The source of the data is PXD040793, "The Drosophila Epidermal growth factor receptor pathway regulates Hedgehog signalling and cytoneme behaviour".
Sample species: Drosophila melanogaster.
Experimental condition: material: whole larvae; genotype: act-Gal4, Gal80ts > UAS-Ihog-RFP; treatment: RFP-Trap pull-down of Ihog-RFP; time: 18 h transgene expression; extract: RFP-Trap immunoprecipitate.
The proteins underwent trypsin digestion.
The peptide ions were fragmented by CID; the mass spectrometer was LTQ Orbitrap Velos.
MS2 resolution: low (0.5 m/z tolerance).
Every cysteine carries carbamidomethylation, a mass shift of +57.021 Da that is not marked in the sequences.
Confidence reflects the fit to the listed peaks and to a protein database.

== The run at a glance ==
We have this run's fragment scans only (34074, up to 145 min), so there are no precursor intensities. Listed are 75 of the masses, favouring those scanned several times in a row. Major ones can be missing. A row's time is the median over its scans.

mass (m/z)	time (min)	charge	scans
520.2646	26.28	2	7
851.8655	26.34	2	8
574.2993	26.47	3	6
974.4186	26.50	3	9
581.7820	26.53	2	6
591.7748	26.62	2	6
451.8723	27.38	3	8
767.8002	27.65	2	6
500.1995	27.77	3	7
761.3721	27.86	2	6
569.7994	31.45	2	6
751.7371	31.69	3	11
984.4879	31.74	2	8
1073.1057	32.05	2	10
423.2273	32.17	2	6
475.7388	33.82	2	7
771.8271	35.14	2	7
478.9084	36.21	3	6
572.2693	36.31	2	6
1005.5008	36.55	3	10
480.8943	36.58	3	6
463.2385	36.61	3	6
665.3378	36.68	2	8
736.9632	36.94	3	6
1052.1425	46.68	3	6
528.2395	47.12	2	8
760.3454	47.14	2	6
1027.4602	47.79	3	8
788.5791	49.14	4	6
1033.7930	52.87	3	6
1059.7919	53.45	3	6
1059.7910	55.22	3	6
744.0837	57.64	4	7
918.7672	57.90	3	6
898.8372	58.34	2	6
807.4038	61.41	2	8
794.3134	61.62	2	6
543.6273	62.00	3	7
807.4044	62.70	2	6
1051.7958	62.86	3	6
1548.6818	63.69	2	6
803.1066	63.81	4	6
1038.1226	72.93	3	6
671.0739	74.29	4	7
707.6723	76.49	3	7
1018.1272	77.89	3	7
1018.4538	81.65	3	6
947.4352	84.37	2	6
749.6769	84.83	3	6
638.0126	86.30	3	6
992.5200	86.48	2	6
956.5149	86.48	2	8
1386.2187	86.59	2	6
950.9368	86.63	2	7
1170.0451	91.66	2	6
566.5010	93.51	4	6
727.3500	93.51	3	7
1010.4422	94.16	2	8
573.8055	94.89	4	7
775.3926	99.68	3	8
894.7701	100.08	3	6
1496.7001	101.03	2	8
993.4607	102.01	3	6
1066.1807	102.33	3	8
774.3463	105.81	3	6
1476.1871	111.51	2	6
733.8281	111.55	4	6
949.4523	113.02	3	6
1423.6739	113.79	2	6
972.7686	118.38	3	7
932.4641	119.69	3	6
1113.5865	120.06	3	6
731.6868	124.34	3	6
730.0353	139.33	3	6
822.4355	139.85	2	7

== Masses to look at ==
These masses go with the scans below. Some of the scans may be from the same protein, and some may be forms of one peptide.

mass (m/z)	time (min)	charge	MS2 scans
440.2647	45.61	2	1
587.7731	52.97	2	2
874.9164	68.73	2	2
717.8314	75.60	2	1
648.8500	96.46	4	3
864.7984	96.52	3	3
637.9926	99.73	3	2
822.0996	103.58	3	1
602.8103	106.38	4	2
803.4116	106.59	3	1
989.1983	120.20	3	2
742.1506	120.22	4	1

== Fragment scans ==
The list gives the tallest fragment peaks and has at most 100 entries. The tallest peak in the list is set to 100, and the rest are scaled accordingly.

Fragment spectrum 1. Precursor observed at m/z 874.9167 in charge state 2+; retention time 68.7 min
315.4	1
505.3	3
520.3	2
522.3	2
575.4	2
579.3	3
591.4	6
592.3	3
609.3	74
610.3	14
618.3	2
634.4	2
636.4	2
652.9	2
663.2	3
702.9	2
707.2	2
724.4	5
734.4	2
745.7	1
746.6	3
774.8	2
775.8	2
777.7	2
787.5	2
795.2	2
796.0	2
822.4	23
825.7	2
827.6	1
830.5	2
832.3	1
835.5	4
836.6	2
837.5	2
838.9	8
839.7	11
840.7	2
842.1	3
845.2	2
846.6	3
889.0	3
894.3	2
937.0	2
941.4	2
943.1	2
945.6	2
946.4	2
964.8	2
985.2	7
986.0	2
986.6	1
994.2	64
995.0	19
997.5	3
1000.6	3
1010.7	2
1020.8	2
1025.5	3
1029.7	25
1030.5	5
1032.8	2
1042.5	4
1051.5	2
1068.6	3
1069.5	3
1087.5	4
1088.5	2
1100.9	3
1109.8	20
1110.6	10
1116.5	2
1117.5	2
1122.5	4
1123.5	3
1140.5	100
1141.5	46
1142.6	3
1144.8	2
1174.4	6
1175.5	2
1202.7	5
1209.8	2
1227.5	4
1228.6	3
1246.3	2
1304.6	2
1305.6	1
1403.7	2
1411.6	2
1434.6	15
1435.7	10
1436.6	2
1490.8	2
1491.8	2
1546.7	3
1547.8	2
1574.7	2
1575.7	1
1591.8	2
Suggested sequence: ASRPYSSYLDSPSYR 0.99
Ion assignments:
mz,ion
522.3,y4
575.4,b5
609.3,y5
610.3,y5 13C
724.4,y6
796.0,y13++
839.7,y14++
997.5,a9
1000.6,y8
1025.5,b9
1087.5,y9
1088.5,y9 13C
1122.5,b10-H2O
1140.5,b10
1141.5,b10 13C
1174.4,y10
1175.5,y10 13C
1227.5,b11
1228.6,b11 13C
1411.6,b13
1434.6,y12
1435.7,y12 13C
1546.7,a14

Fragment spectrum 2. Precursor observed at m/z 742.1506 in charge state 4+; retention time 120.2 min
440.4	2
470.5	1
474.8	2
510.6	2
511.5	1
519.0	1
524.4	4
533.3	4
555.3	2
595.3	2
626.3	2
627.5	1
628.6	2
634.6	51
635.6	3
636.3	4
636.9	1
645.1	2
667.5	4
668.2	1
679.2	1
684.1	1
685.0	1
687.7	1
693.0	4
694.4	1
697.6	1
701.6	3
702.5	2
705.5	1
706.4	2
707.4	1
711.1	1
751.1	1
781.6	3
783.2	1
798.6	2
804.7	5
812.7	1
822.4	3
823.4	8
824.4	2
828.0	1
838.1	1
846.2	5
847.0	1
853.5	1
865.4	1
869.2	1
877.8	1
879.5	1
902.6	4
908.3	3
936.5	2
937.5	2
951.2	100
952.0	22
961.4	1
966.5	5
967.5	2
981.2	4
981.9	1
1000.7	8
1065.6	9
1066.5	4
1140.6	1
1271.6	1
Suggested sequence: DKPLTPNSLVPLEYEPEDKLLAELNK 0.90
Ion assignments:
mz,ion
533.3,b10++
555.3,b5
634.6,y16+++
667.5,y17+++
781.6,y13++
804.7,y21+++
846.2,y14++
908.3,y24+++
951.2,y16++
966.5,b9
967.5,b9 13C
1000.7,y17++
1065.6,b10
1066.5,b10 13C

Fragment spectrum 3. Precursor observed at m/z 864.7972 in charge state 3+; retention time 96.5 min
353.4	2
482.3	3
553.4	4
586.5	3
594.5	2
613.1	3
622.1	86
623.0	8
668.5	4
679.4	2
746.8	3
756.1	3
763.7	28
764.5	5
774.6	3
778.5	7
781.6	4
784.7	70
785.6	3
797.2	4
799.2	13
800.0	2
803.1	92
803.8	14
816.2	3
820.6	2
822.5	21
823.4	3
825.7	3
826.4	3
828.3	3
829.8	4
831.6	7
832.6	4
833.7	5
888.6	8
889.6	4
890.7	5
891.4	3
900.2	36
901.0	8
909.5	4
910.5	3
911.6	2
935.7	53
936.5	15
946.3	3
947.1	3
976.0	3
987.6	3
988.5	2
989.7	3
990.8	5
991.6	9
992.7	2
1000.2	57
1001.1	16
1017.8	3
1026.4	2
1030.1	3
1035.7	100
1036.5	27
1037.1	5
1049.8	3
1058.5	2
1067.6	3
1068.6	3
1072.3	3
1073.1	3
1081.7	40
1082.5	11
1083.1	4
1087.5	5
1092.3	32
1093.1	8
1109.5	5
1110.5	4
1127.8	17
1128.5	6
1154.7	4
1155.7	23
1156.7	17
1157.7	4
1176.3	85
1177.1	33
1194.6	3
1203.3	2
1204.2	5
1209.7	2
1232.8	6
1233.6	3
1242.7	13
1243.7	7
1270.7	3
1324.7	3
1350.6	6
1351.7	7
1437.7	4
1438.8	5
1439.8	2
Suggested sequence: KLPAIAEADSAPADAPSRPLGIFER 0.99
Ion assignments:
mz,ion
622.1,y11++
679.4,y12++
763.7,y14++
784.7,y23+++
799.2,y15++
803.1,b17++
822.5,y24+++
900.2,y17++
909.5,b9
910.5,b9 13C
935.7,y18++
987.6,y8
988.5,y8 13C
1000.2,y19++
1035.7,y20++
1067.6,b11
1092.3,y21++
1127.8,y22++
1176.3,y23++
1232.8,y24++
1242.7,y11
1243.7,y11 13C
1350.6,b14

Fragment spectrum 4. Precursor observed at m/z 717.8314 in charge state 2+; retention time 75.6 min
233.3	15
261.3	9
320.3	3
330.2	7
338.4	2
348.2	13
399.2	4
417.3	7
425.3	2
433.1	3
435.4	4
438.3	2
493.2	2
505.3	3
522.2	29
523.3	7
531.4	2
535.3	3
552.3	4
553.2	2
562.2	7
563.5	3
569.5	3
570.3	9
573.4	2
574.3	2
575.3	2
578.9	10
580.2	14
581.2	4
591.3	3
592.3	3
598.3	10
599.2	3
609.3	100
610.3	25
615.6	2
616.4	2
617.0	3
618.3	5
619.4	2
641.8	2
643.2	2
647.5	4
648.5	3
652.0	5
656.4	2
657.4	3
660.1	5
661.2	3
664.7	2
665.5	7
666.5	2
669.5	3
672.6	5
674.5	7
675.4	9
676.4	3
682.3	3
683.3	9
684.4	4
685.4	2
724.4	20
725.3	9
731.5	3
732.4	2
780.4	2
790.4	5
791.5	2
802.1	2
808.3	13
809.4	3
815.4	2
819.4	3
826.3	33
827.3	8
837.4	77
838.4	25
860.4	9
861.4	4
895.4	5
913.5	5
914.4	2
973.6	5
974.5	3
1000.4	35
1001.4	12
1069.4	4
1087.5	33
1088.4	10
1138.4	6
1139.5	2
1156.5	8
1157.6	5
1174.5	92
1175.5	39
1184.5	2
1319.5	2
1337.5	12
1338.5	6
Compared with scan 1, this peptide measures about 314.17 Da lighter. The peaks in common include scan 1's y4, y5, y6, y8, y9 and y10. Moved by the same mass: scan 1's b5 to 261.3 (b2 here), b10 to 826.3 (b7 here), b11 to 913.5 (b8 here).
Suggested sequence: PYSSYLDSPSYR 0.99
Ion assignments:
mz,ion
233.3,a2
261.3,b2
330.2,b3-H2O
348.2,b3
425.3,y3
505.3,y4-NH3
522.2,y4
523.3,y4 13C
570.3,a5
578.9,y10-H2O++
580.2,b5-H2O
591.3,y5-H2O
598.3,b5
599.2,b5 13C
609.3,y5
610.3,y5 13C
683.3,a6
724.4,y6
725.3,y6 13C
808.3,b7-H2O
809.4,b7-H2O 13C
819.4,y7-H2O
826.3,b7
827.3,b7 13C
837.4,y7
838.4,y7 13C
895.4,b8-H2O
913.5,b8
914.4,b8 13C
1000.4,y8
1001.4,y8 13C
1087.5,y9
1088.4,y9 13C
1156.5,y10-H2O
1174.5,y10
1175.5,y10 13C
1337.5,y11
1338.5,y11 13C

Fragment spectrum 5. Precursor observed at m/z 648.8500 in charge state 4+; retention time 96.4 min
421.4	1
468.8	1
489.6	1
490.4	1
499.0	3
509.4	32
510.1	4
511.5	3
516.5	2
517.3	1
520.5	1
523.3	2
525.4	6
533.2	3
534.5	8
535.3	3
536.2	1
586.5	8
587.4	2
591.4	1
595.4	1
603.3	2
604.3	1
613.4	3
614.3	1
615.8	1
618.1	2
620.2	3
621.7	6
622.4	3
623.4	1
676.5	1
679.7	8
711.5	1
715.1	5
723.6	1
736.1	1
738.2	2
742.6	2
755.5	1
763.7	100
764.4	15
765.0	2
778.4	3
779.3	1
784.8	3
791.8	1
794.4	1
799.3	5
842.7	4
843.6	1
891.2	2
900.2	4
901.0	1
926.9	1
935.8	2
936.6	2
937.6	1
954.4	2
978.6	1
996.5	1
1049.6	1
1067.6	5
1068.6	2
The same neutral mass as scan 3, at another charge and at about the same time. Shared peaks include that scan's b11, y14++ and y17++.
Suggested sequence: KLPAIAEADSAPADAPSRPLGIFER 0.99
Ion assignments:
mz,ion
499.0,b10++
509.4,y14+++
523.3,b5
534.5,b11++
586.5,y10++
763.7,y14++
842.7,y16++
900.2,y17++
1067.6,b11
1068.6,b11 13C

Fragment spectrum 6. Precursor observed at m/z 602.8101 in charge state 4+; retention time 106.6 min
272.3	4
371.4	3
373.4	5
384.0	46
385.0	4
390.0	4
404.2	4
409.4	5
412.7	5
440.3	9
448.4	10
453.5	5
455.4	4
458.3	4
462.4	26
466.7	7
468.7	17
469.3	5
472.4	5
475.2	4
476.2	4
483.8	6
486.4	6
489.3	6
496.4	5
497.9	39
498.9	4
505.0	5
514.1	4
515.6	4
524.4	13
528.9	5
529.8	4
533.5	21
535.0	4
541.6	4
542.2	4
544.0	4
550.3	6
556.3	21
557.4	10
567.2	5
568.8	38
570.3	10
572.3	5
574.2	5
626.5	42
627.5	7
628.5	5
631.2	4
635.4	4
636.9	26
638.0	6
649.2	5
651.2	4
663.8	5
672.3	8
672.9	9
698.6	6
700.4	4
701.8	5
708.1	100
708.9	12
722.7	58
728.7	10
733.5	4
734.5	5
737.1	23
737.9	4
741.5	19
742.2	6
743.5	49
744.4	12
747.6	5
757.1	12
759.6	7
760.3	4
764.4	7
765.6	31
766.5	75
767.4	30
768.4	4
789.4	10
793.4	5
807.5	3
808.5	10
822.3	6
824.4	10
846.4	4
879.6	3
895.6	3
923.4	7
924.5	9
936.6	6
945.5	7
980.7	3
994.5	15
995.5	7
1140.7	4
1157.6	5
Suggested sequence: WGPRPTEVAYDAEGLPIFHPR 0.99
Ion assignments:
mz,ion
384.0,y6++
409.4,y3
440.3,y7++
462.4,b8++
468.7,y8++
497.9,b9++
533.5,y9++
556.3,y4
557.4,y4 13C
568.8,y10++
570.3,b10-H2O++
626.5,y11++
636.9,b11++
672.3,b12++
708.1,y12++
722.7,y19+++
737.1,b13++
741.5,y20+++
743.5,y13++
765.6,b14++
766.5,y6
767.4,y6 13C
824.4,b7
879.6,y7
923.4,b8
936.6,y8
994.5,b9
995.5,b9 13C
1157.6,b10

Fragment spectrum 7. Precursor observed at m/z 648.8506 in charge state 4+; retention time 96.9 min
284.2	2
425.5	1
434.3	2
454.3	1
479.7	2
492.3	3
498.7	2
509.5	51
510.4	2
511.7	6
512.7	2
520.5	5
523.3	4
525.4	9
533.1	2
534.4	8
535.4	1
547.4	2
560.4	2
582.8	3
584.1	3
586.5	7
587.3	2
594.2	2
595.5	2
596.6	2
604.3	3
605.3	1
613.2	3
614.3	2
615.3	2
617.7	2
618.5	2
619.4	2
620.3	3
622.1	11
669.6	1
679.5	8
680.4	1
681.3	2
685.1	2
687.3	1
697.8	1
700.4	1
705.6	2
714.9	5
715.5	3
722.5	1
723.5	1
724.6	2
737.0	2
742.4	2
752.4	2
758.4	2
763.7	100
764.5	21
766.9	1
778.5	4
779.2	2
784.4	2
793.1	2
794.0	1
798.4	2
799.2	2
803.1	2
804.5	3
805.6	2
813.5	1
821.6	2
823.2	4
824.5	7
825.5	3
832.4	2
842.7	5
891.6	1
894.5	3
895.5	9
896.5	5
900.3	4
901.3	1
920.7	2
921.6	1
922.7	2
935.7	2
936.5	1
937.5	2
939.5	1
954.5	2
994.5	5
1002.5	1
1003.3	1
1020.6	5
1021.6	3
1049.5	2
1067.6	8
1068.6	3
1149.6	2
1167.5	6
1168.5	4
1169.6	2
The same precursor as scan 5 and at about the same time. The peaks in common include scan 5's b5, b11, b11++, y14++, y14+++ and y16++.
Suggested sequence: KLPAIAEADSAPADAPSRPLGIFER 0.99
Ion assignments:
mz,ion
434.3,y3-NH3
509.5,y14+++
523.3,b5
525.4,b11-H2O++
534.4,b11++
582.8,b12++
604.3,y5-NH3
605.3,y5-NH3 13C
622.1,y11++
679.5,y12++
763.7,y14++
842.7,y16++
935.7,y18++
1049.5,b11-H2O
1067.6,b11
1068.6,b11 13C

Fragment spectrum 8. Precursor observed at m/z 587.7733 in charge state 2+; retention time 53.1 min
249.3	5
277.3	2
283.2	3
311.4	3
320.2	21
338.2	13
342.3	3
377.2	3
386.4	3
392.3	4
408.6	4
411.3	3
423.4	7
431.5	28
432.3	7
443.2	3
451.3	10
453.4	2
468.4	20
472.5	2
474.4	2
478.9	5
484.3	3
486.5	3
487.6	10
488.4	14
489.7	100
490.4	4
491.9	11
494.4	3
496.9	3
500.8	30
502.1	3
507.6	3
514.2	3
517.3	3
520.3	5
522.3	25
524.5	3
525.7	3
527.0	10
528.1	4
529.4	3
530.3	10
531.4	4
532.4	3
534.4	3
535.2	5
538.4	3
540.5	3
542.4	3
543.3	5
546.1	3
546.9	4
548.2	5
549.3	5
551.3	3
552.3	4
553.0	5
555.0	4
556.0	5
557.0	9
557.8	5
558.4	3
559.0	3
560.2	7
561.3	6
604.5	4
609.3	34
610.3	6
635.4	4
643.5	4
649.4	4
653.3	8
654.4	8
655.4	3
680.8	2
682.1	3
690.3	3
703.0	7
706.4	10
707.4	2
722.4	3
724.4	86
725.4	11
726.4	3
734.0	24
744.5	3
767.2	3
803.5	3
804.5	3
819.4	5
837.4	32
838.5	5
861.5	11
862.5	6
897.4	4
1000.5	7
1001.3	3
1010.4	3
Relative to scan 4, the neutral mass is about 260.12 Da lighter. Shared peaks include scan 4's y4, y5, y6 and y7. Shifted by that mass: scan 4's b8 to 653.3 (b6 here).
Suggested sequence: SSYLDSPSYR 0.99
Ion assignments:
mz,ion
320.2,b3-H2O or y2-H2O
338.2,y2 or b3
451.3,b4
491.9,y8-H2O++
500.8,y8++
522.3,y4
609.3,y5
610.3,y5 13C
635.4,b6-H2O
653.3,b6
706.4,y6-H2O
724.4,y6
725.4,y6 13C
837.4,y7
838.5,y7 13C

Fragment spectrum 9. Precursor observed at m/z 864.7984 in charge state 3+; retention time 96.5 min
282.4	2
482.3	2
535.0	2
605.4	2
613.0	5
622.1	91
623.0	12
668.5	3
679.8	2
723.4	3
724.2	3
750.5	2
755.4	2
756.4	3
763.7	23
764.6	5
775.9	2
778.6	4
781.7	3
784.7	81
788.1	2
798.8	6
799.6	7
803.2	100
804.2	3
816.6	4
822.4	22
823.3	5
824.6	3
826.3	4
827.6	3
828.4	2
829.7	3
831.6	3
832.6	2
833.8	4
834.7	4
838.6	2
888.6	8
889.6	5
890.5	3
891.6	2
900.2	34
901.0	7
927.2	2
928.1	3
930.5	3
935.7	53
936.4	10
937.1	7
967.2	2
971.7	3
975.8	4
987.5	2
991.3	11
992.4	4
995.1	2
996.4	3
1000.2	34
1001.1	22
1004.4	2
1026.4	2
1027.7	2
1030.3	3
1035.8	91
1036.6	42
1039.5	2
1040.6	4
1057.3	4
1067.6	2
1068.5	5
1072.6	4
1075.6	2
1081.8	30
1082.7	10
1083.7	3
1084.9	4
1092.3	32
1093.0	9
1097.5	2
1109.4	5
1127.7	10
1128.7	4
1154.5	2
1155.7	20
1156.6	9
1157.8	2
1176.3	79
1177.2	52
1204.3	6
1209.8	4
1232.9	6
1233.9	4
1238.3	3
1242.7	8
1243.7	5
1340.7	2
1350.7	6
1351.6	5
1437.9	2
Same neutral mass as scan 7, in a different charge state and at about the same time. Shared peaks include that scan's b11, y11++, y14++ and y18++.
Suggested sequence: KLPAIAEADSAPADAPSRPLGIFER 0.99
Ion assignments:
mz,ion
622.1,y11++
723.4,b7
763.7,y14++
784.7,y23+++
803.2,b17++
822.4,y24+++
831.6,y7
832.6,y7 13C
900.2,y17++
935.7,y18++
987.5,y8
991.3,y19-H2O++ or y19-NH3++
1000.2,y19++
1035.8,y20++
1067.6,b11
1092.3,y21++
1127.7,y22++
1176.3,y23++
1209.8,b24++
1242.7,y11
1243.7,y11 13C
1350.7,b14
1351.6,b14 13C

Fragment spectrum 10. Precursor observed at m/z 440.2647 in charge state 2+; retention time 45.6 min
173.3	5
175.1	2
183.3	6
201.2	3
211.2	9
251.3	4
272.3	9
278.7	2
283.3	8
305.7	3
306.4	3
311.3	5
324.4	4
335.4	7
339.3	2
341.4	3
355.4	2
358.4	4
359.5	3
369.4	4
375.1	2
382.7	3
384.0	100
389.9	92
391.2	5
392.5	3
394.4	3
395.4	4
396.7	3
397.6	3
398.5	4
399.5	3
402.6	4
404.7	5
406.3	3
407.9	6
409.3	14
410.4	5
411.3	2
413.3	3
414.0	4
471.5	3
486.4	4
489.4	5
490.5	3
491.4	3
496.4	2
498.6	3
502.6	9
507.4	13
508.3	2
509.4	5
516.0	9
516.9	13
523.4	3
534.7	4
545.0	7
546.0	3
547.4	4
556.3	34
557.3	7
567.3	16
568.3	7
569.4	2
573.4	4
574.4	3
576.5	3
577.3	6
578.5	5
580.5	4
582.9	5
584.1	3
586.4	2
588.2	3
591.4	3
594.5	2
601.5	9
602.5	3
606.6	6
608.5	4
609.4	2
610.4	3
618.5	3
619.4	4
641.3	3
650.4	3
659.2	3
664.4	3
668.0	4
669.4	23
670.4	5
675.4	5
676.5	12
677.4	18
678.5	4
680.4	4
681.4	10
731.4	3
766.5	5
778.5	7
Relative to scan 6, this peptide measures about 1528.70 Da lighter. The peaks in common include scan 6's y3, y4, y6 and y6++.
Suggested sequence: LPIFHPR 0.99
Ion assignments:
mz,ion
175.1,y1
211.2,b2
272.3,y2
306.4,b3-H2O
384.0,y6++
409.3,y3
410.4,y3 13C
556.3,y4
557.3,y4 13C
608.5,b5
609.4,b5 13C
669.4,y5
670.4,y5 13C
677.4,a6
766.5,y6

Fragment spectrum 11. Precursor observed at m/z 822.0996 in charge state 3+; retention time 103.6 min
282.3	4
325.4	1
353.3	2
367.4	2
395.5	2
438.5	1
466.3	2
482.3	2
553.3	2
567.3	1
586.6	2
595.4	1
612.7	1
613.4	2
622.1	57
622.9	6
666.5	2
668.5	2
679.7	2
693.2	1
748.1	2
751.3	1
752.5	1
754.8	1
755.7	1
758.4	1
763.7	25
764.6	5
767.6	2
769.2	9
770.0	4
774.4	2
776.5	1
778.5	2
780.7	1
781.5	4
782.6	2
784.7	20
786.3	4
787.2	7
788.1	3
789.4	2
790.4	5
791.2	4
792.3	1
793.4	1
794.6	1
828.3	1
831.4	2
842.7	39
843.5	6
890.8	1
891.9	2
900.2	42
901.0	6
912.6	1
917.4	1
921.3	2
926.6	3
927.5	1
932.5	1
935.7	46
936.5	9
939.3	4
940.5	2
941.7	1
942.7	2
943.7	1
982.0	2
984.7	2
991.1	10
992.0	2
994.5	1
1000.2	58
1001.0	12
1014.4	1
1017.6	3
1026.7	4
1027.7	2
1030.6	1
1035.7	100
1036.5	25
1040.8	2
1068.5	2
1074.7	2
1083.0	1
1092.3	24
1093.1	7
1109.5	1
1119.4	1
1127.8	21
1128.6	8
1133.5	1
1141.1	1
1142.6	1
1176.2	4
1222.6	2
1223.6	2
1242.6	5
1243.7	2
Relative to scan 3, this peptide measures about 128.09 Da lighter. The peaks in common include scan 3's y17++, y18++, y19++, y20++, y21++, y22++, y23++ and y23+++. Moved by the same mass: scan 3's b9 to 781.5 (b8 here), b11 to 939.3 (b10 here), b14 to 1222.6 (b13 here).
Suggested sequence: LPAIAEADSAPADAPSRPLGIFER 0.99
Ion assignments:
mz,ion
282.3,b3
622.1,y11++
763.7,y14++
781.5,b8
782.6,b8 13C
784.7,y23+++
842.7,y16++
900.2,y17++
935.7,y18++
939.3,b10
991.1,y19-H2O++
1000.2,y19++
1035.7,y20++
1092.3,y21++
1127.8,y22++
1176.2,y23++
1222.6,b13
1223.6,b13 13C
1242.6,y11
1243.7,y11 13C

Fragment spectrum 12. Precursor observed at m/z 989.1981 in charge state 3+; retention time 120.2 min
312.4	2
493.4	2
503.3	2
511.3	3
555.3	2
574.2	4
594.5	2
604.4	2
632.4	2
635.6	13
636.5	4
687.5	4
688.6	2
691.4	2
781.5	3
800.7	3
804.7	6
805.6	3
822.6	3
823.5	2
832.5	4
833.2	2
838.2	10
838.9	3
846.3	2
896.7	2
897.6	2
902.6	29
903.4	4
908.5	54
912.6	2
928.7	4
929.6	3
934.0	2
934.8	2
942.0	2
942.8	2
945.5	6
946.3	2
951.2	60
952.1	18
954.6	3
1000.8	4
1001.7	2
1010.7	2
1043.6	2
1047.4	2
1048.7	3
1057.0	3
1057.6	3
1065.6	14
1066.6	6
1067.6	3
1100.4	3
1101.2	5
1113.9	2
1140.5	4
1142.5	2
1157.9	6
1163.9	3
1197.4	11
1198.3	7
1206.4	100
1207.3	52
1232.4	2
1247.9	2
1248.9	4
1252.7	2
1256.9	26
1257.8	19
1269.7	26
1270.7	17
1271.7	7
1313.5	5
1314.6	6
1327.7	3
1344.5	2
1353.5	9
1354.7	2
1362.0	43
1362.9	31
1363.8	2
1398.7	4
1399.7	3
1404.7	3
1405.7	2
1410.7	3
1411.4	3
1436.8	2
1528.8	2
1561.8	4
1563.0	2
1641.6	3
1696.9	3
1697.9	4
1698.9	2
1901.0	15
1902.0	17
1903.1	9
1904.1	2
Same neutral mass as scan 2, in a different charge state and at about the same time. The peaks in common include scan 2's b5, b10, y13++, y16++, y17++ and y24+++.
Suggested sequence: DKPLTPNSLVPLEYEPEDKLLAELNK 0.99
Ion assignments:
mz,ion
503.3,y4
555.3,b5
574.2,y5
635.6,y11++
687.5,y6
688.6,y6 13C
781.5,y13++
800.7,y7
838.2,y22+++
902.6,y15++ or b24+++
908.5,y24+++
928.7,y8
929.6,y8 13C
951.2,y16++
1000.8,y17++
1043.6,y9
1065.6,b10
1066.6,b10 13C
1157.9,y20++
1206.4,y21++
1232.4,b22++
1252.7,y11-NH3
1256.9,y22++
1269.7,y11
1270.7,y11 13C
1313.5,y23++
1353.5,b24++
1362.0,y24++
1398.7,y12
1399.7,y12 13C
1404.7,b13
1405.7,b13 13C
1561.8,y13
1696.9,b15
1697.9,b15 13C
1901.0,y16
1902.0,y16 13C

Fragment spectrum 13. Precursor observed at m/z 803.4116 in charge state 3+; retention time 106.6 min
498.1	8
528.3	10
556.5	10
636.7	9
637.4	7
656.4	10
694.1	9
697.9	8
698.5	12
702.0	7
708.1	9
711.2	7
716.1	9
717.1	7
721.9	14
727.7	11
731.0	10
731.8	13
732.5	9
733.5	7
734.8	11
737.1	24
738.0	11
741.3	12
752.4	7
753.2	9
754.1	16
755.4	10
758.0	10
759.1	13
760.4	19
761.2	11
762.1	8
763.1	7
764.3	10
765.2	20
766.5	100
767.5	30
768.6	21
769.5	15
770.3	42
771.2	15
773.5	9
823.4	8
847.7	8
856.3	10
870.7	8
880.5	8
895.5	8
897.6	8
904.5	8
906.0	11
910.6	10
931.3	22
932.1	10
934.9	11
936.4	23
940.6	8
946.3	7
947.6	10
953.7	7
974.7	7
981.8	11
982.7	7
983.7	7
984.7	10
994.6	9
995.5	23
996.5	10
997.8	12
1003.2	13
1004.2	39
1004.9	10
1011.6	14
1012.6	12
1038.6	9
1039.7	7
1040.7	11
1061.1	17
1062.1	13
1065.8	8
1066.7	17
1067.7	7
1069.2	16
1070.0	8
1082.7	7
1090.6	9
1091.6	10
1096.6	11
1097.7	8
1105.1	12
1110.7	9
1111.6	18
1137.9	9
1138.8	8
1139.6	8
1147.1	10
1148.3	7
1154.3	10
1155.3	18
Same neutral mass as scan 6, in a different charge state and at about the same time. Recurring here: that scan's b9, b13++, y4, y6 and y12++.
Suggested sequence: WGPRPTEVAYDAEGLPIFHPR 0.95
Ion assignments:
mz,ion
556.5,y4
708.1,y12++
737.1,b13++
766.5,y6
767.5,y6 13C
870.7,b16++
994.6,b9
1065.8,y9
1069.2,b19++
1111.6,y20++

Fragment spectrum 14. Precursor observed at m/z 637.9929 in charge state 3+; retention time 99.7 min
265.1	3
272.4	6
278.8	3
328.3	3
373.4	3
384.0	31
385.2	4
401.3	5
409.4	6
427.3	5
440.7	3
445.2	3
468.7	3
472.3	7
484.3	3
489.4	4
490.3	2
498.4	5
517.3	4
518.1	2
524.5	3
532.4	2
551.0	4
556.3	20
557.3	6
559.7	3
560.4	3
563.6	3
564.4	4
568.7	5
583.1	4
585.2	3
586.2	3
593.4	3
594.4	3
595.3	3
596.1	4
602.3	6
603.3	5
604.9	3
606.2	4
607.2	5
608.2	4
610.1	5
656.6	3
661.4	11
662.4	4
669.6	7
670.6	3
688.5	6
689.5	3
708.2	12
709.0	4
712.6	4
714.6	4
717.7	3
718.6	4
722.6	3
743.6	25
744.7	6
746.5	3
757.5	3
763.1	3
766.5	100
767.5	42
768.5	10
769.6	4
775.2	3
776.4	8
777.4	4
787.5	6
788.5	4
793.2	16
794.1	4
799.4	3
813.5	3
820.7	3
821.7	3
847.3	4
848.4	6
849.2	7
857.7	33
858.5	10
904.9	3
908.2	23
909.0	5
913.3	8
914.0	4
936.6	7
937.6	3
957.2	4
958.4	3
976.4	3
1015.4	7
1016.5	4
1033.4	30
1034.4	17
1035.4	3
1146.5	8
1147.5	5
Relative to scan 6, the neutral mass is about 496.25 Da lighter. The peaks in common include that scan's y4, y6, y6++, y8 and y12++. Moved by the same mass: scan 6's b7 to 328.3 (b3 here), b8 to 427.3 (b4 here), b9 to 498.4 (b5 here), b10 to 661.4 (b6 here).
Suggested sequence: PTEVAYDAEGLPIFHPR 0.99
Ion assignments:
mz,ion
328.3,b3
384.0,y6++
427.3,b4
498.4,b5
556.3,y4
557.3,y4 13C
661.4,b6
662.4,b6 13C
708.2,y12++
743.6,y13++ or b14-H2O++
766.5,y6
767.5,y6 13C
776.4,b7
777.4,b7 13C
793.2,y14++
857.7,y15++
908.2,y16++
936.6,y8
937.6,y8 13C
976.4,b9
1033.4,b10
1034.4,b10 13C
1146.5,b11
1147.5,b11 13C

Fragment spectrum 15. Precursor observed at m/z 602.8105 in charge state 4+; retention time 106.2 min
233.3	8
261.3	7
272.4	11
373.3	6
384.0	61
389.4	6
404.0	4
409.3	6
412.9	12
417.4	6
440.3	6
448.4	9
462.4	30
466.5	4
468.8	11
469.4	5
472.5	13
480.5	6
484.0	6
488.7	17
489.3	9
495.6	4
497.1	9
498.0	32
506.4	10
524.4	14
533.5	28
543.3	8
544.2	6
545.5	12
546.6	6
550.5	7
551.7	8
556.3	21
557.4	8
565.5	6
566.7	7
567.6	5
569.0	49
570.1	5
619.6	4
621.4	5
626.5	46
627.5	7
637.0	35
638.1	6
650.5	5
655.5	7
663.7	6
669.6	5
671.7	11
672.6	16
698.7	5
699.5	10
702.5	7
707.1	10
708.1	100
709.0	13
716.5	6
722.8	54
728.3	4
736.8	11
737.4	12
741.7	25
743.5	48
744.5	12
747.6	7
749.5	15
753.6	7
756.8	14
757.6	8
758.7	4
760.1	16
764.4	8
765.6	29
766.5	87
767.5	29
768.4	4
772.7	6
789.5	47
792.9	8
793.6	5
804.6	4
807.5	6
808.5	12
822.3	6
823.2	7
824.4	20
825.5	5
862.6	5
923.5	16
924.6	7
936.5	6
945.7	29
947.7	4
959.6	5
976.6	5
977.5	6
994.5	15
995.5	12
Same neutral mass as scan 13, in a different charge state and at about the same time. Recurring here: scan 13's b9, b13++, y4, y6 and y12++.
Suggested sequence: WGPRPTEVAYDAEGLPIFHPR 0.99
Ion assignments:
mz,ion
384.0,y6++
409.3,y3
412.9,b7++
462.4,b8++
468.8,y8++
472.5,y12+++
498.0,b9++
533.5,y9++
556.3,y4
557.4,y4 13C
569.0,y10++
626.5,y11++
637.0,b11++
672.6,b12++
708.1,y12++
722.8,y19+++
736.8,b13++
741.7,y20+++
743.5,y13++
765.6,b14++
766.5,y6
767.5,y6 13C
792.9,y14++
824.4,b7
825.5,b7 13C
923.5,b8
924.6,b8 13C
936.5,y8
977.5,b9-NH3
994.5,b9
995.5,b9 13C

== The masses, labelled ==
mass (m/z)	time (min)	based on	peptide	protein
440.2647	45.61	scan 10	LPIFHPR	Mf5 protein (Q9VFC7)
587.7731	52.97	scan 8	SSYLDSPSYR	Mf5 protein (Q9VFC7)
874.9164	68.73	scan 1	ASRPYSSYLDSPSYR	Mf5 protein (Q9VFC7)
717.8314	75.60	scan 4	PYSSYLDSPSYR	Mf5 protein (Q9VFC7)
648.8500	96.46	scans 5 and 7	KLPAIAEADSAPADAPSRPLGIFER	Mf5 protein (Q9VFC7)
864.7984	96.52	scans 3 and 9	KLPAIAEADSAPADAPSRPLGIFER	Mf5 protein (Q9VFC7)
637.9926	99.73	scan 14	PTEVAYDAEGLPIFHPR	Mf5 protein (Q9VFC7)
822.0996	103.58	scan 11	LPAIAEADSAPADAPSRPLGIFER	Mf5 protein (Q9VFC7)
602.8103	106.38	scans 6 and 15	WGPRPTEVAYDAEGLPIFHPR	Mf5 protein (Q9VFC7)
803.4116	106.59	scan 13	WGPRPTEVAYDAEGLPIFHPR	Mf5 protein (Q9VFC7)
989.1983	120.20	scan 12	DKPLTPNSLVPLEYEPEDKLLAELNK	Mf5 protein (Q9VFC7)
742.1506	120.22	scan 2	DKPLTPNSLVPLEYEPEDKLLAELNK	Mf5 protein (Q9VFC7)

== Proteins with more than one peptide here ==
- Scans 1, 2, 3, 4, 5, 6, 7, 8, 9, 10, 11, 12, 13, 14 and 15: 9 peptides of Mf5 protein (Mf, Q9VFC7). These scans cover residues 43-57, 135-160, 231-255 and 269-289 of its 365 residues.